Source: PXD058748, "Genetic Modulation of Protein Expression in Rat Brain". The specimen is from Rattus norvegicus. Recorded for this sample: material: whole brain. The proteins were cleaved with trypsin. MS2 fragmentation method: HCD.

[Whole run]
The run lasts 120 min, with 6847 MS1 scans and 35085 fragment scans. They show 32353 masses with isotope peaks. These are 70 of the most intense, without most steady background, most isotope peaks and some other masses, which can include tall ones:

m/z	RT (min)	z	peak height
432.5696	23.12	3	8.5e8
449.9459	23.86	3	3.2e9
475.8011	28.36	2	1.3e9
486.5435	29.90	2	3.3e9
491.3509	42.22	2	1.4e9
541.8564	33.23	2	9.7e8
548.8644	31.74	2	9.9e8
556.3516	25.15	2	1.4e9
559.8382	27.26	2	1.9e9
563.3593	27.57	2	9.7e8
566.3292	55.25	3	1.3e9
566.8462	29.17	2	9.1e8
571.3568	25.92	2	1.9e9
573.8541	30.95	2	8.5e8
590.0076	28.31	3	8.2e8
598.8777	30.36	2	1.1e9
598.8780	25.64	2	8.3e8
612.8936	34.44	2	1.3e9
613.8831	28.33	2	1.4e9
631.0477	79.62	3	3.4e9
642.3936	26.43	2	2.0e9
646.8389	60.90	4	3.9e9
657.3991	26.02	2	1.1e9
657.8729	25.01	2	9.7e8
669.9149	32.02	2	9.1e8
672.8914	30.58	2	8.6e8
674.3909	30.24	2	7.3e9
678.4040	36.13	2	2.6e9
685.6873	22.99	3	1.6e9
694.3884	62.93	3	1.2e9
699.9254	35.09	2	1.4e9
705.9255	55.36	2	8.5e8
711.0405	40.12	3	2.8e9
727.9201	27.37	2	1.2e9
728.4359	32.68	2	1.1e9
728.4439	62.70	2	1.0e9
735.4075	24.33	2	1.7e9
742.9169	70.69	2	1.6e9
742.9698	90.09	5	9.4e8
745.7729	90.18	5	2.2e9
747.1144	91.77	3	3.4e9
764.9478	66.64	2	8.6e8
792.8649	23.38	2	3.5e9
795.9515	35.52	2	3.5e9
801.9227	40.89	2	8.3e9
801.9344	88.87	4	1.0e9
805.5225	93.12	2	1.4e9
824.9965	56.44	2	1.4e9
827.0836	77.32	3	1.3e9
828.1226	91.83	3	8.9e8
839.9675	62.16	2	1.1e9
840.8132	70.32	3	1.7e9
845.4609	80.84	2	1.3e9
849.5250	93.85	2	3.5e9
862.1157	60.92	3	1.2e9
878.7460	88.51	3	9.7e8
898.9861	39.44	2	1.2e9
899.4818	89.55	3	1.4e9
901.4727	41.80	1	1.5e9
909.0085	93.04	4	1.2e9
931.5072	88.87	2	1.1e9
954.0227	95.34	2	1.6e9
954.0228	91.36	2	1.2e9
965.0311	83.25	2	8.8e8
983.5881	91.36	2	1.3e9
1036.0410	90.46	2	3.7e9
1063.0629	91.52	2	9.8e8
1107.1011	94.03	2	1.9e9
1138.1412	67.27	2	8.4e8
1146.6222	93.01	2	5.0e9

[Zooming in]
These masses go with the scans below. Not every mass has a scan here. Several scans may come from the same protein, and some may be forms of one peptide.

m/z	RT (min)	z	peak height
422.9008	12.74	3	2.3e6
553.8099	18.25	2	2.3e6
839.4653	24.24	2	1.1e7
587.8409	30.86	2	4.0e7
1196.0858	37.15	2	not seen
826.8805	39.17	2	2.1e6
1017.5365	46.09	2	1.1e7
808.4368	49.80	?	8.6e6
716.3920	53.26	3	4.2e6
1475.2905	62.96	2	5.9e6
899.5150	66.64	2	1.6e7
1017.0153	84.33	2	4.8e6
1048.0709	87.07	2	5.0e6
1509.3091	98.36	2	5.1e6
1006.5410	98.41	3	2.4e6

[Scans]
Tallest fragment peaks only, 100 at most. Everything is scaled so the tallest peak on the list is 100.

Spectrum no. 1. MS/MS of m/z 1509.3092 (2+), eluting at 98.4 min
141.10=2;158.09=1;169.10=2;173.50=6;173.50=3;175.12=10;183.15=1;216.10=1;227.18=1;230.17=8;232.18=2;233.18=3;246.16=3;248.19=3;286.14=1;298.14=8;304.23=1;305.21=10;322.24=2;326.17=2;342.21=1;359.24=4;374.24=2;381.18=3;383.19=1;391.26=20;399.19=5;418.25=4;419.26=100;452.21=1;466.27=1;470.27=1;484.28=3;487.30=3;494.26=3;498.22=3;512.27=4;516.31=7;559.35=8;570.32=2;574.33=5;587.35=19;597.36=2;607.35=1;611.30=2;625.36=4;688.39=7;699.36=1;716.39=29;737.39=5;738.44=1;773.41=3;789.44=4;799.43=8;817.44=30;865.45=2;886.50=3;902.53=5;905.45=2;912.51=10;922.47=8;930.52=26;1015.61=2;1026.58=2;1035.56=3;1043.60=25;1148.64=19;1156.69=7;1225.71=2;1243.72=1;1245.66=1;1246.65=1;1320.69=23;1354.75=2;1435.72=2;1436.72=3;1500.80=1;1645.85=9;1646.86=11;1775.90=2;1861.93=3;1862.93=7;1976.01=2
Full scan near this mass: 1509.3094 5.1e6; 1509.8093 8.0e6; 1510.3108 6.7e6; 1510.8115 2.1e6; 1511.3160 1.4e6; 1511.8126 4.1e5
Peaks accounted for: internal PA-CO 141.10 | y1-NH3 158.09 | internal PA 169.10 | y1 175.12 | internal SQ 216.10 | internal LL 227.18 | y2 246.16 | internal LDG 286.14 | internal PAE 298.14 | whole tag 305.21 | internal PLD 326.17 | y3-NH3 342.21 | y3 359.24 | internal PLDG 383.19 | a1 391.26 | internal PAET 399.19 | b1 419.26 | y4-NH3 470.27 | y4 487.30 | internal PLDGD 498.22 | internal PAETL 512.27 | b2 516.31 | a3 559.35 | b3-NH3 570.32 | y5 574.33 | b3 587.35 | internal PLDGDL 611.30 | internal PAETLL 625.36 | a4 688.39 | b4-NH3 699.36 | b4 716.39 | y6 737.39 | a5 789.44 | b5-H2O 799.43 | b5 817.44 | y7 865.45 | a6 902.53 | y8-NH3 905.45 | b6-H2O 912.51 | y8 922.47 | b6 930.52 | a7 1015.61 | b7-NH3 1026.58 | y9 1035.56 | b7 1043.60 | y10 1148.64 | b8 1156.69 | b9-H2O 1225.71 | b9 1243.72 | y11-H2O 1245.66 | y11-NH3 1246.65 | y12 1320.69 | b10-H2O 1354.75 | y13 1435.72 | y13 iso1 1436.72 | parent-NH3²⁺ 1500.80 | y15 1645.85 | y15 iso1 1646.86 | y17 1861.93
Call: [TMTpro]-NPAETLLLSEPLDGDLLGQYSQLAR [99%]
Protein: Deaminated glutathione amidase (Nit1, Q7TQ94)

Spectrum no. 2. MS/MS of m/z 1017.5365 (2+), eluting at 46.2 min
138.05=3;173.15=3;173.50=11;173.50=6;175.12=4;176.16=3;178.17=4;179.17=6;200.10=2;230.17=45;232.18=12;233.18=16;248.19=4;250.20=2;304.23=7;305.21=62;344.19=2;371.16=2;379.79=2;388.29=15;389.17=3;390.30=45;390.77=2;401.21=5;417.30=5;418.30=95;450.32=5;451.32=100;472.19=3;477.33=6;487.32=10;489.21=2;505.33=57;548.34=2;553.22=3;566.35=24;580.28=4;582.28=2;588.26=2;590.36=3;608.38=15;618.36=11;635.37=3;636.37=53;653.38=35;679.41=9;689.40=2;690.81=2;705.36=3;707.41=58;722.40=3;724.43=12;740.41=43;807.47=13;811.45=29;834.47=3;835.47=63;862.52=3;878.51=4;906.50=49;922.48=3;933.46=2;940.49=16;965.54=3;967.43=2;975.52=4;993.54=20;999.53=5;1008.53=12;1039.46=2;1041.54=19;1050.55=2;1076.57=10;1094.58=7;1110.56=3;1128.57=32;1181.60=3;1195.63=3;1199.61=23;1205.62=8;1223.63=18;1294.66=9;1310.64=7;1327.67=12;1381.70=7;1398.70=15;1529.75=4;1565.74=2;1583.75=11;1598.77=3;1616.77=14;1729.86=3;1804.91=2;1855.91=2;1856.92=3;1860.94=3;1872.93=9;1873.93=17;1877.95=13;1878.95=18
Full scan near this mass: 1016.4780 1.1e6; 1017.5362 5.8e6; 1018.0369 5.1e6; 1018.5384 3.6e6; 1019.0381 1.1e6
Peaks accounted for: internal AQ 200.10 | whole tag 305.21 | internal ASTE 389.17 | a1 390.30 | b1 418.30 | y1 451.32 | a2 477.33 | b2-H2O 487.32 | b2 505.33 | y2-H2O 548.34 | y2 566.35 | a3 608.38 | b3-H2O 618.36 | y3-H2O 635.37 | b3 636.37 | y3 653.38 | a4 679.41 | b4-H2O 689.40 | b4 707.41 | y4-H2O 722.40 | y4 740.41 | a5 807.47 | y5 811.45 | b5 835.47 | a6 878.51 | b6 906.50 | y6-H2O 922.48 | y6 940.49 | a7 965.54 | b7-H2O 975.52 | b7 993.54 | parent-H2O²⁺ 1008.53 | y7 1041.54 | b8-H2O 1076.57 | b8 1094.58 | y8-H2O 1110.56 | y8 1128.57 | y9-H2O 1181.60 | a9 1195.63 | y9 1199.61 | b9-H2O 1205.62 | b9 1223.63 | b10 1294.66 | y10-NH3 1310.64 | y10 1327.67 | b11 1381.70 | y11 1398.70 | y12 1529.75 | b13-H2O 1565.74 | b13 1583.75 | y13-H2O 1598.77 | y13 1616.77
Call: [TMTpro]-LSMAQASTEASSDK[TMTpro] [99%]
Protein: Protein-arginine deiminase type-2 (Padi2, P20717)

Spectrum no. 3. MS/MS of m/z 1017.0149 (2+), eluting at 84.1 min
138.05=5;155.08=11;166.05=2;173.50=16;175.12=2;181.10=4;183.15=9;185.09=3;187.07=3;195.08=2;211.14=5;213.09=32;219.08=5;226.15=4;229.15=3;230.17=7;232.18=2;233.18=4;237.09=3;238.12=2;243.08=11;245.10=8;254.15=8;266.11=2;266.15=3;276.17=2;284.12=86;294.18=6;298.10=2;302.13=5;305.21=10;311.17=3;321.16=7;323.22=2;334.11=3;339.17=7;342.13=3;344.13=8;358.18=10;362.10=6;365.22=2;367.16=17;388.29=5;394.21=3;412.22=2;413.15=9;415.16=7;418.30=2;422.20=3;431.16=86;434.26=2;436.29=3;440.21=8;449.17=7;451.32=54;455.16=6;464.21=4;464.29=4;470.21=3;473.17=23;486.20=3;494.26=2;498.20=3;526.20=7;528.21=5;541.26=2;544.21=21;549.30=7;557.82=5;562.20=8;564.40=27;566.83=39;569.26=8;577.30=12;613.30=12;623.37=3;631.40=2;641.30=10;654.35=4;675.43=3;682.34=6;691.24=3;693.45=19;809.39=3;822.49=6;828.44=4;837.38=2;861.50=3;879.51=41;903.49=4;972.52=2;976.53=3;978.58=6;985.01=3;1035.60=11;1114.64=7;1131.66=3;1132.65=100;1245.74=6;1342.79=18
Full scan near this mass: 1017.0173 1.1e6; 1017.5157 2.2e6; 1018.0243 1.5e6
Peaks accounted for: internal PG 155.08 | internal PL-CO 183.15 | internal PD-CO 185.09 | internal DA 187.07 | internal PL 211.14 | internal PD 213.09 | internal AM[Oxidation] 219.08 | b2-H2O 243.08 | internal M[Oxidation]P 245.10 | internal PGV 254.15 | internal PDA 284.12 | whole tag 305.21 | internal PGVG 311.17 | internal DAM[Oxidation] 334.11 | internal MPD 344.13 | internal M[Oxidation]PL 358.18 | internal PLPG 365.22 | internal MPDA 415.16 | internal PDAM[Oxidation] 431.16 | internal PGVGE 440.21 | y1 451.32 | b4-H2O 455.16 | internal PLPGV 464.29 | b4 473.17 | b5-H2O 526.20 | internal PDAM[Oxidation]P 528.21 | b5 544.21 | y8-H2O²⁺ 557.82 | y2 564.40 | y8²⁺ 566.83 | internal PGVGEE 569.26 | y9²⁺ 623.37 | internal PDAM[Oxidation]PL 641.30 | y3-H2O 675.43 | b6 691.24 | y3 693.45 | y4 822.49 | b8-CH4SO 837.38 | y5-H2O 861.50 | y5 879.51 | y6 978.58 | y7 1035.60 | y8-H2O 1114.64 | y8 1132.65 | y9 1245.74 | y10 1342.79
Call: [Acetyl]-SMPDAM[Oxidation]PLPGVGEELK[TMTpro] [99%]
Protein: Adenosylhomocysteinase-like 1 (Ahcyl1, A0A8L2UQN5)

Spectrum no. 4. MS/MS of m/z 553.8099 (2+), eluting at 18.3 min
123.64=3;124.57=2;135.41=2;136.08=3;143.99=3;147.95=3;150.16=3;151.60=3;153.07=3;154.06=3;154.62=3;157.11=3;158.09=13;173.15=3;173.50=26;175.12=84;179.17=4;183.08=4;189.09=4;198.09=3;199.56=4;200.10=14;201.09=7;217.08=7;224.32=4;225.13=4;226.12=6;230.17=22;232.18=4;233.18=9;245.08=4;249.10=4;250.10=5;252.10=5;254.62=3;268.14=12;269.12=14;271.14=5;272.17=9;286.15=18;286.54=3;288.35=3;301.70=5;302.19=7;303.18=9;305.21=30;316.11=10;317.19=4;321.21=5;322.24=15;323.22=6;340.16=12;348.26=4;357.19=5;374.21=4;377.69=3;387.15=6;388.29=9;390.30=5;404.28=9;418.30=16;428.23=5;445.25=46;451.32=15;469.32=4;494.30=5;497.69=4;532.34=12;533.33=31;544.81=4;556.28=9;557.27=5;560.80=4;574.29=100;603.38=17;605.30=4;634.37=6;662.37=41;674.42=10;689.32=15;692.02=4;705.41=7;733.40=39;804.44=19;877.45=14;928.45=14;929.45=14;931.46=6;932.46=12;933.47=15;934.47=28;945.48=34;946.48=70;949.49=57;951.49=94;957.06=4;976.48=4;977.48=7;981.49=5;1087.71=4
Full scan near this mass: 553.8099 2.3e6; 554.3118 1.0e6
Peaks accounted for: y1-H2O 157.11 | y1-NH3 158.09 | y1 175.12 | internal AAQ 271.14 | y2-NH3 286.15 | y2 303.18 | whole tag 305.21 | internal DEA 316.11 | y3-NH3 357.19 | y3 374.21 | internal DEAA 387.15 | a1 390.30 | b1 418.30 | y4-NH3 428.23 | y4 445.25 | b2 533.33 | parent-H2O²⁺ 544.81 | y5-H2O 556.28 | y5-NH3 557.27 | y5 574.29 | a3 634.37 | b3 662.37 | y6 689.32 | a4 705.41 | b4 733.40 | b5 804.44
Call: [TMTpro]-LDEAAQR [99%]
Protein: Pre-mRNA-splicing factor SYF1 (Xab2, Q99PK0)

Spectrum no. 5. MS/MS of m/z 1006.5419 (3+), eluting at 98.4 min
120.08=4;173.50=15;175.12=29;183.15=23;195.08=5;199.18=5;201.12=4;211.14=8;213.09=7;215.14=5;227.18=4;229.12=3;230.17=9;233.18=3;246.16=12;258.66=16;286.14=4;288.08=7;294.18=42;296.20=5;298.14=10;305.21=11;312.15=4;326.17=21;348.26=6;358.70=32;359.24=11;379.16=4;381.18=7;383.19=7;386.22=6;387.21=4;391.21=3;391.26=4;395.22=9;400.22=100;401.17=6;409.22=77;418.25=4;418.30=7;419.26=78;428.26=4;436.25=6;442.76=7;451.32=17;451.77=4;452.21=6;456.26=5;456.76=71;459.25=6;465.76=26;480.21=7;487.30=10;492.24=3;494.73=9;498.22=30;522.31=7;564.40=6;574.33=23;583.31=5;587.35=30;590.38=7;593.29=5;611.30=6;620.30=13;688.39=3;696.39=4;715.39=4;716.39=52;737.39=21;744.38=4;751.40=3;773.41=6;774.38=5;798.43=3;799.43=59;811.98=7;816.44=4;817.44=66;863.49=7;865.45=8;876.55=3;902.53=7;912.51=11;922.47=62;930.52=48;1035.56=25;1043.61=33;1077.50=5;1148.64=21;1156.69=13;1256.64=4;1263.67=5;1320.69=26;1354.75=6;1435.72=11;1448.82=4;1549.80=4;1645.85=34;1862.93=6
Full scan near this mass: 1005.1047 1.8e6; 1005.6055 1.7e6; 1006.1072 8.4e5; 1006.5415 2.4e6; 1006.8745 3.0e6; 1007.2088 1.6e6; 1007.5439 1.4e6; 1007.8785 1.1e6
The same neutral mass as scan 1, at another charge and at about the same time. The peaks in common include that scan's y6, y7, y8, y9, y10, y12, y13 and y15.
Peaks accounted for: y1 175.12 | internal PL-CO 183.15 | internal LL-CO 199.18 | internal LS 201.12 | internal PL 211.14 | internal TL 215.14 | internal LL 227.18 | internal LD 229.12 | y2 246.16 | internal LDG 286.14 | internal DGD 288.08 | internal PAE 298.14 | whole tag 305.21 | internal PLD 326.17 | y3 359.24 | internal QYS 379.16 | internal PLDG 383.19 | a1 391.26 | internal SQLA 400.22 | internal LDGD 401.17 | b1 419.26 | y4 487.30 | internal YSQL 492.24 | internal PLDGD 498.22 | y5 574.33 | b3 587.35 | internal PLDGDL 611.30 | a4 688.39 | b4 716.39 | y6 737.39 | b5-H2O 799.43 | b5 817.44 | y7 865.45 | a6 902.53 | b6-H2O 912.51 | y8 922.47 | b6 930.52 | y9 1035.56 | b7 1043.61 | y10 1148.64 | b8 1156.69 | y11 1263.67 | y12 1320.69 | b10-H2O 1354.75 | y13 1435.72 | y15 1645.85
Call: [TMTpro]-NPAETLLLSEPLDGDLLGQYSQLAR [99%]
Protein: Deaminated glutathione amidase (Nit1, Q7TQ94)

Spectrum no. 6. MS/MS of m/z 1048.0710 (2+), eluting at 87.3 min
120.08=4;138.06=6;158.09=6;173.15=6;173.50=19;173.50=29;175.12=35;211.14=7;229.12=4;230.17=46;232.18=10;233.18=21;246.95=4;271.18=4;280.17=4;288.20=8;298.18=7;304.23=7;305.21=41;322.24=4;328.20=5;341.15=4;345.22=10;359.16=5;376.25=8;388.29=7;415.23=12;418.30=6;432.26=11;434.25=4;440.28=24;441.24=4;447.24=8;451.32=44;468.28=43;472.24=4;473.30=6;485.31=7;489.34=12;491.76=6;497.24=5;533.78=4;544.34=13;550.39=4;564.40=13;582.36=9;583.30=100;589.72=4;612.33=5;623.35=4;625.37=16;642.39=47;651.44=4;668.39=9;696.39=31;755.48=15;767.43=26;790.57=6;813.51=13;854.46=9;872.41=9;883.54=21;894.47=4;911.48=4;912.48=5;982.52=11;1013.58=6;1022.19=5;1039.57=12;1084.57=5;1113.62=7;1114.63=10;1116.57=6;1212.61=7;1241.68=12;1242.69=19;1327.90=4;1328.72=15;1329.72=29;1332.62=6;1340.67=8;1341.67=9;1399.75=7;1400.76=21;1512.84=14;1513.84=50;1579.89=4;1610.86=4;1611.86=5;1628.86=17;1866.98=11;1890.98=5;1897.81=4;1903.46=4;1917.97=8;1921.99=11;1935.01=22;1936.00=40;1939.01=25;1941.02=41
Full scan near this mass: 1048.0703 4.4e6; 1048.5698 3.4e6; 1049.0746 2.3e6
Peaks accounted for: y1-NH3 158.09 | y1 175.12 | internal LP 211.14 | internal DL 229.12 | y2-NH3 271.18 | internal PLS-H2O 280.17 | y2 288.20 | internal PLS 298.18 | whole tag 305.21 | y3-NH3 328.20 | internal TEQ-H2O 341.15 | y3 345.22 | internal TEQ 359.16 | y4-NH3 415.23 | y4 432.26 | a1 440.28 | b1 468.28 | internal TEQL 472.24 | b2 583.30 | y6-NH3 625.37 | y6 642.39 | a3 668.39 | b3 696.39 | y7 755.48 | b4 767.43 | b5 854.46 | y8 883.54 | b6 911.48 | b6 iso1 912.48 | b7 982.52 | y10 1113.62 | b9 1212.61 | y12 1241.68 | y13 1328.72 | b10 1340.67 | b10 iso1 1341.67 | y14 1399.75 | y15 1512.84
Call: [TMTpro]-YDLASGATEQLPLSGLR [99%]
Protein: Sortilin-related receptor (Sorl1, P0DSP1)

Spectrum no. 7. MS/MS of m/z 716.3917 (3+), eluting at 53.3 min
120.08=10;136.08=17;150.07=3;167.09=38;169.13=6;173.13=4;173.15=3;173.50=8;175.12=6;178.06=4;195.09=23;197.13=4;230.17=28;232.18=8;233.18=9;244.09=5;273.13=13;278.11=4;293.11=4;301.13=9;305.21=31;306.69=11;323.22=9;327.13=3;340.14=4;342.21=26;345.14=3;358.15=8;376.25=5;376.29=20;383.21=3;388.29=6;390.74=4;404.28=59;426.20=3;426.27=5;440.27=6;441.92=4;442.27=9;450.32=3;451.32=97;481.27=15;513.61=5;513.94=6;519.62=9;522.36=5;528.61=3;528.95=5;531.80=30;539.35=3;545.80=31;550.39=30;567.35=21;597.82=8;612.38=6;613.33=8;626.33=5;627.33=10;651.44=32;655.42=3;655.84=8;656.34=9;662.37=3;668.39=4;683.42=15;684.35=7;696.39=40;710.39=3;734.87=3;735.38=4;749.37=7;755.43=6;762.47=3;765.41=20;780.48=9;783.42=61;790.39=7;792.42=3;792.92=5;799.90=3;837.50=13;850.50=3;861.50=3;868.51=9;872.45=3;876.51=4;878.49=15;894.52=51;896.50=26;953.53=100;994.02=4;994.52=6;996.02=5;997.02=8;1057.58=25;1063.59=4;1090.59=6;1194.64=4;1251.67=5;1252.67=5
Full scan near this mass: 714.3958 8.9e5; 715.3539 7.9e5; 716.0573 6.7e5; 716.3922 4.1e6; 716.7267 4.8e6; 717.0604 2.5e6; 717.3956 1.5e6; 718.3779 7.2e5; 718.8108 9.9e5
Peaks accounted for: immonium Y 136.08 | internal GH-CO 167.09 | internal GH 195.09 | internal GGE 244.09 | internal HY-CO 273.13 | internal YGG 278.11 | internal YE 293.11 | internal HY 301.13 | whole tag 305.21 | internal GGET 345.14 | internal GHY 358.15 | a1 376.29 | b1 404.28 | y1 451.32 | a2 539.35 | b7²⁺ 545.80 | y2 550.39 | b2 567.35 | y8²⁺ 597.82 | y9²⁺ 626.33 | b8²⁺ 627.33 | y3 651.44 | b9²⁺ 655.84 | b9²⁺ iso1 656.34 | a3 668.39 | b10²⁺ 684.35 | b3 696.39 | parent-H2O³⁺ 710.39 | a4 755.43 | y4-H2O 762.47 | b4-H2O 765.41 | y4 780.48 | b4 783.42 | b12-H2O²⁺ 790.39 | y5 837.50 | a5 868.51 | y13²⁺ 872.45 | y6-H2O 876.51 | b5-H2O 878.49 | y6 894.52 | b5 896.50 | b6 953.53 | y7 1057.58 | b7 1090.59 | y8 1194.64 | y9 1251.67 | y9 iso1 1252.67
Call: [TMTpro]-VYESIGHYGGETVK[TMTpro] [99%]
Protein: Protein PALS1 (Pals1, B4F7E7)

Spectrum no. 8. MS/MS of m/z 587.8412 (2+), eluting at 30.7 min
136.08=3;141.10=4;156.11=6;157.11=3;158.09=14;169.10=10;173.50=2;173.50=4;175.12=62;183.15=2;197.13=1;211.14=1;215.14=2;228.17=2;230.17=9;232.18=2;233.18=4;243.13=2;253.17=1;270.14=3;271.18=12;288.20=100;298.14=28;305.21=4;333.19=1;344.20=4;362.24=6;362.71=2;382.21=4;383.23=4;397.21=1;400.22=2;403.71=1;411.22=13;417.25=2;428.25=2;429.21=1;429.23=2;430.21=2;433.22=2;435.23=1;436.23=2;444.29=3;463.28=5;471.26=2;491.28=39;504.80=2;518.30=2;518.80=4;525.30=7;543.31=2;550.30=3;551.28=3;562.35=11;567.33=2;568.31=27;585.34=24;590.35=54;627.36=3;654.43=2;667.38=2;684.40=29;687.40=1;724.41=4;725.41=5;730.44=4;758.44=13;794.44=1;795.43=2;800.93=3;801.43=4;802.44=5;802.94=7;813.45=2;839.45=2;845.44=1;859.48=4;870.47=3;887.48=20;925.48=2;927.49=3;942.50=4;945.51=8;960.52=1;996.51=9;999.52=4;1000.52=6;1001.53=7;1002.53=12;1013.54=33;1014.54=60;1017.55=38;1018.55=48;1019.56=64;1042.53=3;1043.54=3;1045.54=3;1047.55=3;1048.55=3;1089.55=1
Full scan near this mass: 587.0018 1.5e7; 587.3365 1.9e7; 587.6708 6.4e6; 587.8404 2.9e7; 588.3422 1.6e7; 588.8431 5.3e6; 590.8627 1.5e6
Peaks accounted for: internal PA-CO 141.10 | y1-H2O 157.11 | y1-NH3 158.09 | internal PA 169.10 | y1 175.12 | internal VP 197.13 | internal EL-CO 215.14 | internal EL 243.13 | y2-NH3 271.18 | y2 288.20 | internal PAE 298.14 | whole tag 305.21 | b1 362.24 | internal EVPA 397.21 | y3-NH3 400.22 | internal PAEL 411.22 | y3 417.25 | a2 463.28 | y4-NH3 471.26 | b2 491.28 | a3 562.35 | y5-H2O 567.33 | y5-NH3 568.31 | y5 585.34 | b3 590.35 | y6-NH3 667.38 | y6 684.40 | b4 687.40 | a5 730.44 | b5 758.44 | y7-H2O 795.43 | y7 813.45 | a6 859.48 | b6 887.48
Call: [TMTpro]-GEVPAELR [99%]
Protein: NSFL1 cofactor p47 (Nsfl1c, O35987)

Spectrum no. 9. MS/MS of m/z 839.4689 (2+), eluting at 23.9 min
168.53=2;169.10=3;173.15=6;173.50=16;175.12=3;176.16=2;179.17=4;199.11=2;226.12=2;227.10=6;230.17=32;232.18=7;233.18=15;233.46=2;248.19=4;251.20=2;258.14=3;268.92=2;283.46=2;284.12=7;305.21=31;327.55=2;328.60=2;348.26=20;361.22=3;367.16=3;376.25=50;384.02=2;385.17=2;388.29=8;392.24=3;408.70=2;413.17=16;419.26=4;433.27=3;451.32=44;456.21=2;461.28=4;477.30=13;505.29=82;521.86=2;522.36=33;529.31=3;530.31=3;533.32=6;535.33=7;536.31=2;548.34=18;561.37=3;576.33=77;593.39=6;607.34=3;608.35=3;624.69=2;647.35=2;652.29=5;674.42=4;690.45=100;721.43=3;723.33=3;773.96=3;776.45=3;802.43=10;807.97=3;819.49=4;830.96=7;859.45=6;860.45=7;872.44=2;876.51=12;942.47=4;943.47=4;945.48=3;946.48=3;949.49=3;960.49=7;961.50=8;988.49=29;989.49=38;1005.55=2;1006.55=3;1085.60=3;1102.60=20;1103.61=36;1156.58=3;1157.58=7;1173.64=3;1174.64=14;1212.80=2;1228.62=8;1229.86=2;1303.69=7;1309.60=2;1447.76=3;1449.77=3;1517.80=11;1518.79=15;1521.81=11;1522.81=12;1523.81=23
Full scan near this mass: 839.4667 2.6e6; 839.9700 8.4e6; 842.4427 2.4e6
Peaks accounted for: internal AP 169.10 | internal PE-CO 199.11 | internal PE 227.10 | internal PEG 284.12 | whole tag 305.21 | a1 348.26 | b1 376.25 | internal PEGE 413.17 | y1 451.32 | a2 477.30 | b2 505.29 | y2 522.36 | a3 548.34 | b3 576.33 | y3 593.39 | y4 690.45 | b5 802.43 | y5 819.49 | b6 859.45 | y6 876.51 | a7 960.49 | a7 iso1 961.50 | b7 988.49 | y7 1005.55 | y8 1102.60 | b9 1156.58 | y9 1173.64
Call: [TMTpro]-AEAPEGEPAAK[TMTpro] [99%]
Protein: peptidylprolyl isomerase (Ppie, A0ABK0L608)

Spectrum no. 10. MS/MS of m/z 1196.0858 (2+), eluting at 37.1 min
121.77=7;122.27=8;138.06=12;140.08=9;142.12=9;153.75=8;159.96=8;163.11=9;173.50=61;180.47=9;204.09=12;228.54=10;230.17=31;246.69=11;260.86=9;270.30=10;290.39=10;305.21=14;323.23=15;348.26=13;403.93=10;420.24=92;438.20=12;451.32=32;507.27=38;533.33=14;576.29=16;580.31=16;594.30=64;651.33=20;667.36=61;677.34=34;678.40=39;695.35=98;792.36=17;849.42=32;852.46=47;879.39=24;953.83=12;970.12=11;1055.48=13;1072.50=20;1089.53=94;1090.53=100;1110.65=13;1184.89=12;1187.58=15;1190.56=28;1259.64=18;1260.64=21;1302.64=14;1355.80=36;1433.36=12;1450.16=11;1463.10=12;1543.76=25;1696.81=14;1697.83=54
Peaks accounted for: whole tag 305.21 | b1 420.24 | internal PGPGE 438.20 | b2 507.27 | b3-H2O 576.29 | b3 594.30 | a4 667.36 | b4-H2O 677.34 | b4 695.35 | y9 792.36 | b6 849.42 | y10 879.39 | y12-NH3 1072.50 | y12 1089.53 | y12 iso1 1090.53 | parent-NH3²⁺ 1187.58 | y14 1259.64 | y14 iso1 1260.64 | b11 1302.64 | y19 1696.81
Call: [TMTpro]-DSSTPGPGEGIPLSNGGGGSTSR [90%]
Protein: Double-stranded RNA-specific editase 1 (Adarb1, P51400)

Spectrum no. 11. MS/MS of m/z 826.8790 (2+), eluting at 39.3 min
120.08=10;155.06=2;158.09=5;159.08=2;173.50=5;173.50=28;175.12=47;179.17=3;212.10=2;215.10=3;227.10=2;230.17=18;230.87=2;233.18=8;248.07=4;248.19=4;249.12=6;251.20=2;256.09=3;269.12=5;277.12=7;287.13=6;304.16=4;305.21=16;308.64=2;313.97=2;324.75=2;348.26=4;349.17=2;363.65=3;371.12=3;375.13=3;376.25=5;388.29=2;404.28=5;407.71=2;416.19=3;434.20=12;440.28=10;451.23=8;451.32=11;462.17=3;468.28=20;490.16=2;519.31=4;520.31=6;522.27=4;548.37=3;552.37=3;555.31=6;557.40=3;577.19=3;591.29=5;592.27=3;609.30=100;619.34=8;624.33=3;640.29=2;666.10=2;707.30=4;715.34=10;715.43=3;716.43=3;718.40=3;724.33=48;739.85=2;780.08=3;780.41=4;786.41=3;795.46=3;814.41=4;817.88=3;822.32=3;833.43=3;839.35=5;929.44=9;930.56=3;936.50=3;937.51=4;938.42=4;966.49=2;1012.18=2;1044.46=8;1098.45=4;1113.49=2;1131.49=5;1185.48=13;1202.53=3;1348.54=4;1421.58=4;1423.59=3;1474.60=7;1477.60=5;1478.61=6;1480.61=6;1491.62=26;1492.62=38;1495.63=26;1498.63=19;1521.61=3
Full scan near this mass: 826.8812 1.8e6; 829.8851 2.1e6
Peaks accounted for: immonium F 120.08 | y1-NH3 158.09 | internal SA 159.08 | y1 175.12 | internal VD 215.10 | internal SC[Carbamidomethyl] 248.07 | internal FE-CO 249.12 | internal FE 277.12 | y2-NH3 287.13 | y2 304.16 | whole tag 305.21 | internal C[Carbamidomethyl]VD 375.13 | y3-NH3 434.20 | a1 440.28 | y3 451.23 | internal SC[Carbamidomethyl]VD 462.17 | b1 468.28 | internal C[Carbamidomethyl]VDD 490.16 | y4 522.27 | b2 555.31 | y5-H2O 591.29 | y5-NH3 592.27 | y5 609.30 | y6-NH3 707.30 | b3 715.34 | y6 724.33 | a4 786.41 | b4 814.41 | parent-H2O²⁺ 817.88 | y7-NH3 822.32 | y7 839.35 | b5 929.44 | y8 938.42 | b6 1044.46 | y9 1098.45 | b7-H2O 1113.49 | b7 1131.49 | y10 1185.48 | b8 1202.53
Call: [TMTpro]-YSC[Carbamidomethyl]VDDSAFER [99%]
Protein: mRNA (2'-O-methyladenosine-N(6)-)-methyltransferase (Pcif1, A6JXC6)

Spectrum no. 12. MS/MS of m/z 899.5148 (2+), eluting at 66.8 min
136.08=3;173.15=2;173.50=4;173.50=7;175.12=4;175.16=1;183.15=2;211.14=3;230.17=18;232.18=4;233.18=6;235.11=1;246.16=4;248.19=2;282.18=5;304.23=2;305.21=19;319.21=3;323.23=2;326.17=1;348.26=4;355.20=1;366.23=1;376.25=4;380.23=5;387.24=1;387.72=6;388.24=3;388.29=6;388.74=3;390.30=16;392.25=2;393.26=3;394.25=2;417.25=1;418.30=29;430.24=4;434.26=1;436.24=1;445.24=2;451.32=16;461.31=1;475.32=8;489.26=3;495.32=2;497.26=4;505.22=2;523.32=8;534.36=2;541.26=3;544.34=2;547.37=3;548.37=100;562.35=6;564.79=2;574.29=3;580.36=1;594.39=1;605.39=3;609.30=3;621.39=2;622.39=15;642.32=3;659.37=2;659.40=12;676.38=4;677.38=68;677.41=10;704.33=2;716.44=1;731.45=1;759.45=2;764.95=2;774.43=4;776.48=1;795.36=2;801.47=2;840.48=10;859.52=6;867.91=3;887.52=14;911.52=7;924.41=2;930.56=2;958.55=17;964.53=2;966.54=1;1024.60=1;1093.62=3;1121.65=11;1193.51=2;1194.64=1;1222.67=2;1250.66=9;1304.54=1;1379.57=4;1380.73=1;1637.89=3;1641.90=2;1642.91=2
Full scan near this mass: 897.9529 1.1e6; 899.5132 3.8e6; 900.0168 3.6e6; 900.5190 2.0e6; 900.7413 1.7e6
Peaks accounted for: immonium Y 136.08 | internal PL-CO 183.15 | internal PL 211.14 | internal AY 235.11 | internal PLA 282.18 | whole tag 305.21 | internal DPL 326.17 | a1 390.30 | b1 418.30 | internal PLAY 445.24 | y1 451.32 | b2 475.32 | a3 534.36 | b3-H2O 544.34 | y2 548.37 | b3 562.35 | internal PLAYE 574.29 | b4-H2O 659.37 | y3-H2O 659.40 | b4 677.38 | y3 677.41 | b5 774.43 | y4 840.48 | a6 859.52 | b6 887.52 | y5 911.52 | a7 930.56 | b7 958.55 | y6 1024.60 | y7 1121.65 | a9 1222.67 | b9 1250.66 | y10 1380.73
Call: [TMTpro]-IGSDPLAYEPK[TMTpro] [99%]
Protein: Sodium/hydrogen exchanger 1 (Slc9a1, P26431)

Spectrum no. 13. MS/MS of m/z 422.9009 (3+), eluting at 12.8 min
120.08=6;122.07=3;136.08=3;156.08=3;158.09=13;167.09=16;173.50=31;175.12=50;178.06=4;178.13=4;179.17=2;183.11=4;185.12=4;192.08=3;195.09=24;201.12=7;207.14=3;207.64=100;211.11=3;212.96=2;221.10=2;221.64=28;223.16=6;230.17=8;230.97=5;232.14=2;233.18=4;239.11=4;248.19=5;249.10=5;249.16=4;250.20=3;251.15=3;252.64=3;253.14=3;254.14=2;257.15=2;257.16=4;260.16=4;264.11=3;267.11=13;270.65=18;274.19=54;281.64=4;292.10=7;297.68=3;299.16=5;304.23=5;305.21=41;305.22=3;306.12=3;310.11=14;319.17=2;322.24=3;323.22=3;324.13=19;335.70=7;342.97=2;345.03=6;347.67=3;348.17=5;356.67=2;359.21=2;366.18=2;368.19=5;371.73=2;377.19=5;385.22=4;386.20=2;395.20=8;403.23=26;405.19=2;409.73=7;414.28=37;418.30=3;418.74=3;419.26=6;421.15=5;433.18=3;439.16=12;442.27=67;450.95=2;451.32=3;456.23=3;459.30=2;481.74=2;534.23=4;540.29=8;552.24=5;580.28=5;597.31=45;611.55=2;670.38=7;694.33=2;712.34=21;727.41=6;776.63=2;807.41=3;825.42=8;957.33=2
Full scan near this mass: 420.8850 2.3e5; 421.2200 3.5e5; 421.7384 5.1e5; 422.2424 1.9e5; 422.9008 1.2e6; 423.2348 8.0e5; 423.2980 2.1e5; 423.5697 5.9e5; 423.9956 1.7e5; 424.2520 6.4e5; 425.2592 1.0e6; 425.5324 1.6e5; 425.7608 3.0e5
Peaks accounted for: y1-NH3 158.09 | internal GH-CO 167.09 | y1 175.12 | internal GH 195.09 | b1²⁺ 221.64 | internal HE-CO 239.11 | internal HE-H2O 249.10 | y2-NH3 257.16 | internal HE 267.11 | y4²⁺ 270.65 | y2 274.19 | y5²⁺ 299.16 | whole tag 305.21 | internal GHE-H2O 306.12 | internal DGH 310.11 | internal GHE 324.13 | b3²⁺ 335.70 | y6-H2O²⁺ 347.67 | internal HEV-H2O 348.17 | y6²⁺ 356.67 | internal HEV 366.18 | y3-H2O 385.22 | y3-NH3 386.20 | y3 403.23 | a1 414.28 | internal DGHE 439.16 | b1 442.27 | y4 540.29 | y5-NH3 580.28 | y5 597.31 | b3 670.38 | y6-H2O 694.33 | y6 712.34 | b4 727.41 | y7-H2O 807.41 | y7 825.42
Call: [TMTpro]-HLDGHEVR [99%]
Protein: TBC1 domain family, member 22a (Tbc1d22a, A0A8I5ZPV1)

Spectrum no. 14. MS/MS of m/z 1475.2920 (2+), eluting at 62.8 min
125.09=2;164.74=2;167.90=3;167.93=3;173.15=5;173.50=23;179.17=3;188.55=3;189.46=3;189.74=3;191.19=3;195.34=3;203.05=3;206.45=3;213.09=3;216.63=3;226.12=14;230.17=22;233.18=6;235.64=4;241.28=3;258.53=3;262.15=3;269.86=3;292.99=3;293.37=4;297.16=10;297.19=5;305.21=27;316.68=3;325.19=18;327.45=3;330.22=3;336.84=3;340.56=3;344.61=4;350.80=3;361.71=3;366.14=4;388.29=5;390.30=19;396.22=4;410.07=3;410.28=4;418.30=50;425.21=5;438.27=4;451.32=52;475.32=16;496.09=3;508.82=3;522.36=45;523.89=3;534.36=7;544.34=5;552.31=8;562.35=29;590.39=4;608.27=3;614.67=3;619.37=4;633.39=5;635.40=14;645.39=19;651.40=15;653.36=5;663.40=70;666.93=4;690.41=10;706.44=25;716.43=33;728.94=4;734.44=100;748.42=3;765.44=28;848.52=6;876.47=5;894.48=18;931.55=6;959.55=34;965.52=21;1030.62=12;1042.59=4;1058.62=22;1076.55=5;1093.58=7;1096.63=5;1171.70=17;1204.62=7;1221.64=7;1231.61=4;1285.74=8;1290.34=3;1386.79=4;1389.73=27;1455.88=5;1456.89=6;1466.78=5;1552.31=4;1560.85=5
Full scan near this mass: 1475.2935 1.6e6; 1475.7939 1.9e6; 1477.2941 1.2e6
Peaks accounted for: internal PQ 226.12 | internal APQ 297.16 | whole tag 305.21 | internal PQV 325.19 | a1 390.30 | internal APQV 396.22 | b1 418.30 | internal PAQQ 425.21 | internal PQVL 438.27 | y1 451.32 | b2 475.32 | y2 522.36 | a3 534.36 | b3-H2O 544.34 | internal PQVLN 552.31 | b3 562.35 | y3-H2O 633.39 | a4 635.40 | b4-H2O 645.39 | y3 651.40 | internal PQVLNT 653.36 | b4 663.40 | a5 706.44 | b5-H2O 716.43 | b5 734.44 | y4-NH3 748.42 | y4 765.44 | y5-H2O 876.47 | y5 894.48 | a7 931.55 | b7 959.55 | y6 965.52 | a8 1030.62 | b8 1058.62 | y7-NH3 1076.55 | y7 1093.58 | b9 1171.70 | y8-NH3 1204.62 | y8 1221.64 | b10 1285.74 | b11 1386.79 | y10 1389.73 | parent-NH3²⁺ 1466.78 | b13 1560.85
Call: [TMTpro]-LGSTAPQVLNTSSPAQQAENEAK[TMTpro] [99%]
Protein: NSFL1 cofactor p47 (Nsfl1c, O35987)

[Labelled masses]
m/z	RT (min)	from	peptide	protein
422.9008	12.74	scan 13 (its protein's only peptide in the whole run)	[TMTpro]-HLDGHEVR	Tbc1d22a (rests on one peptide)
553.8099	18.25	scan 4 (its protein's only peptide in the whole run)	[TMTpro]-LDEAAQR	Xab2 (rests on one peptide)
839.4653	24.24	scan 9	[TMTpro]-AEAPEGEPAAK[TMTpro]	Ppie
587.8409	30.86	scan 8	[TMTpro]-GEVPAELR	Nsfl1c
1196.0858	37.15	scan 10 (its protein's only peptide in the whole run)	[TMTpro]-DSSTPGPGEGIPLSNGGGGSTSR	Adarb1 (rests on one peptide)
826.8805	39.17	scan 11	[TMTpro]-YSC[Carbamidomethyl]VDDSAFER	Pcif1
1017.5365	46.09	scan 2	[TMTpro]-LSMAQASTEASSDK[TMTpro]	Padi2
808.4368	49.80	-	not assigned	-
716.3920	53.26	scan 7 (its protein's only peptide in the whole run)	[TMTpro]-VYESIGHYGGETVK[TMTpro]	Pals1 (rests on one peptide)
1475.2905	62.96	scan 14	[TMTpro]-LGSTAPQVLNTSSPAQQAENEAK[TMTpro]	Nsfl1c
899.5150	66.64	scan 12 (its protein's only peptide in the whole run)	[TMTpro]-IGSDPLAYEPK[TMTpro]	Slc9a1 (rests on one peptide)
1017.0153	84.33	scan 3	[Acetyl]-SMPDAM[Oxidation]PLPGVGEELK[TMTpro]	Ahcyl1
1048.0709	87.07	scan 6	[TMTpro]-YDLASGATEQLPLSGLR	Sorl1
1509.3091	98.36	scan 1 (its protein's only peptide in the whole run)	[TMTpro]-NPAETLLLSEPLDGDLLGQYSQLAR	Nit1 (rests on one peptide)
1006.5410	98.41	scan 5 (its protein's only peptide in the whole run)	[TMTpro]-NPAETLLLSEPLDGDLLGQYSQLAR	Nit1 (rests on one peptide)

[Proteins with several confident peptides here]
- Scans 8 and 14: 2 peptides of NSFL1 cofactor p47 (Nsfl1c, O35987). These scans cover residues 216-223 and 260-282 of its 370 residues.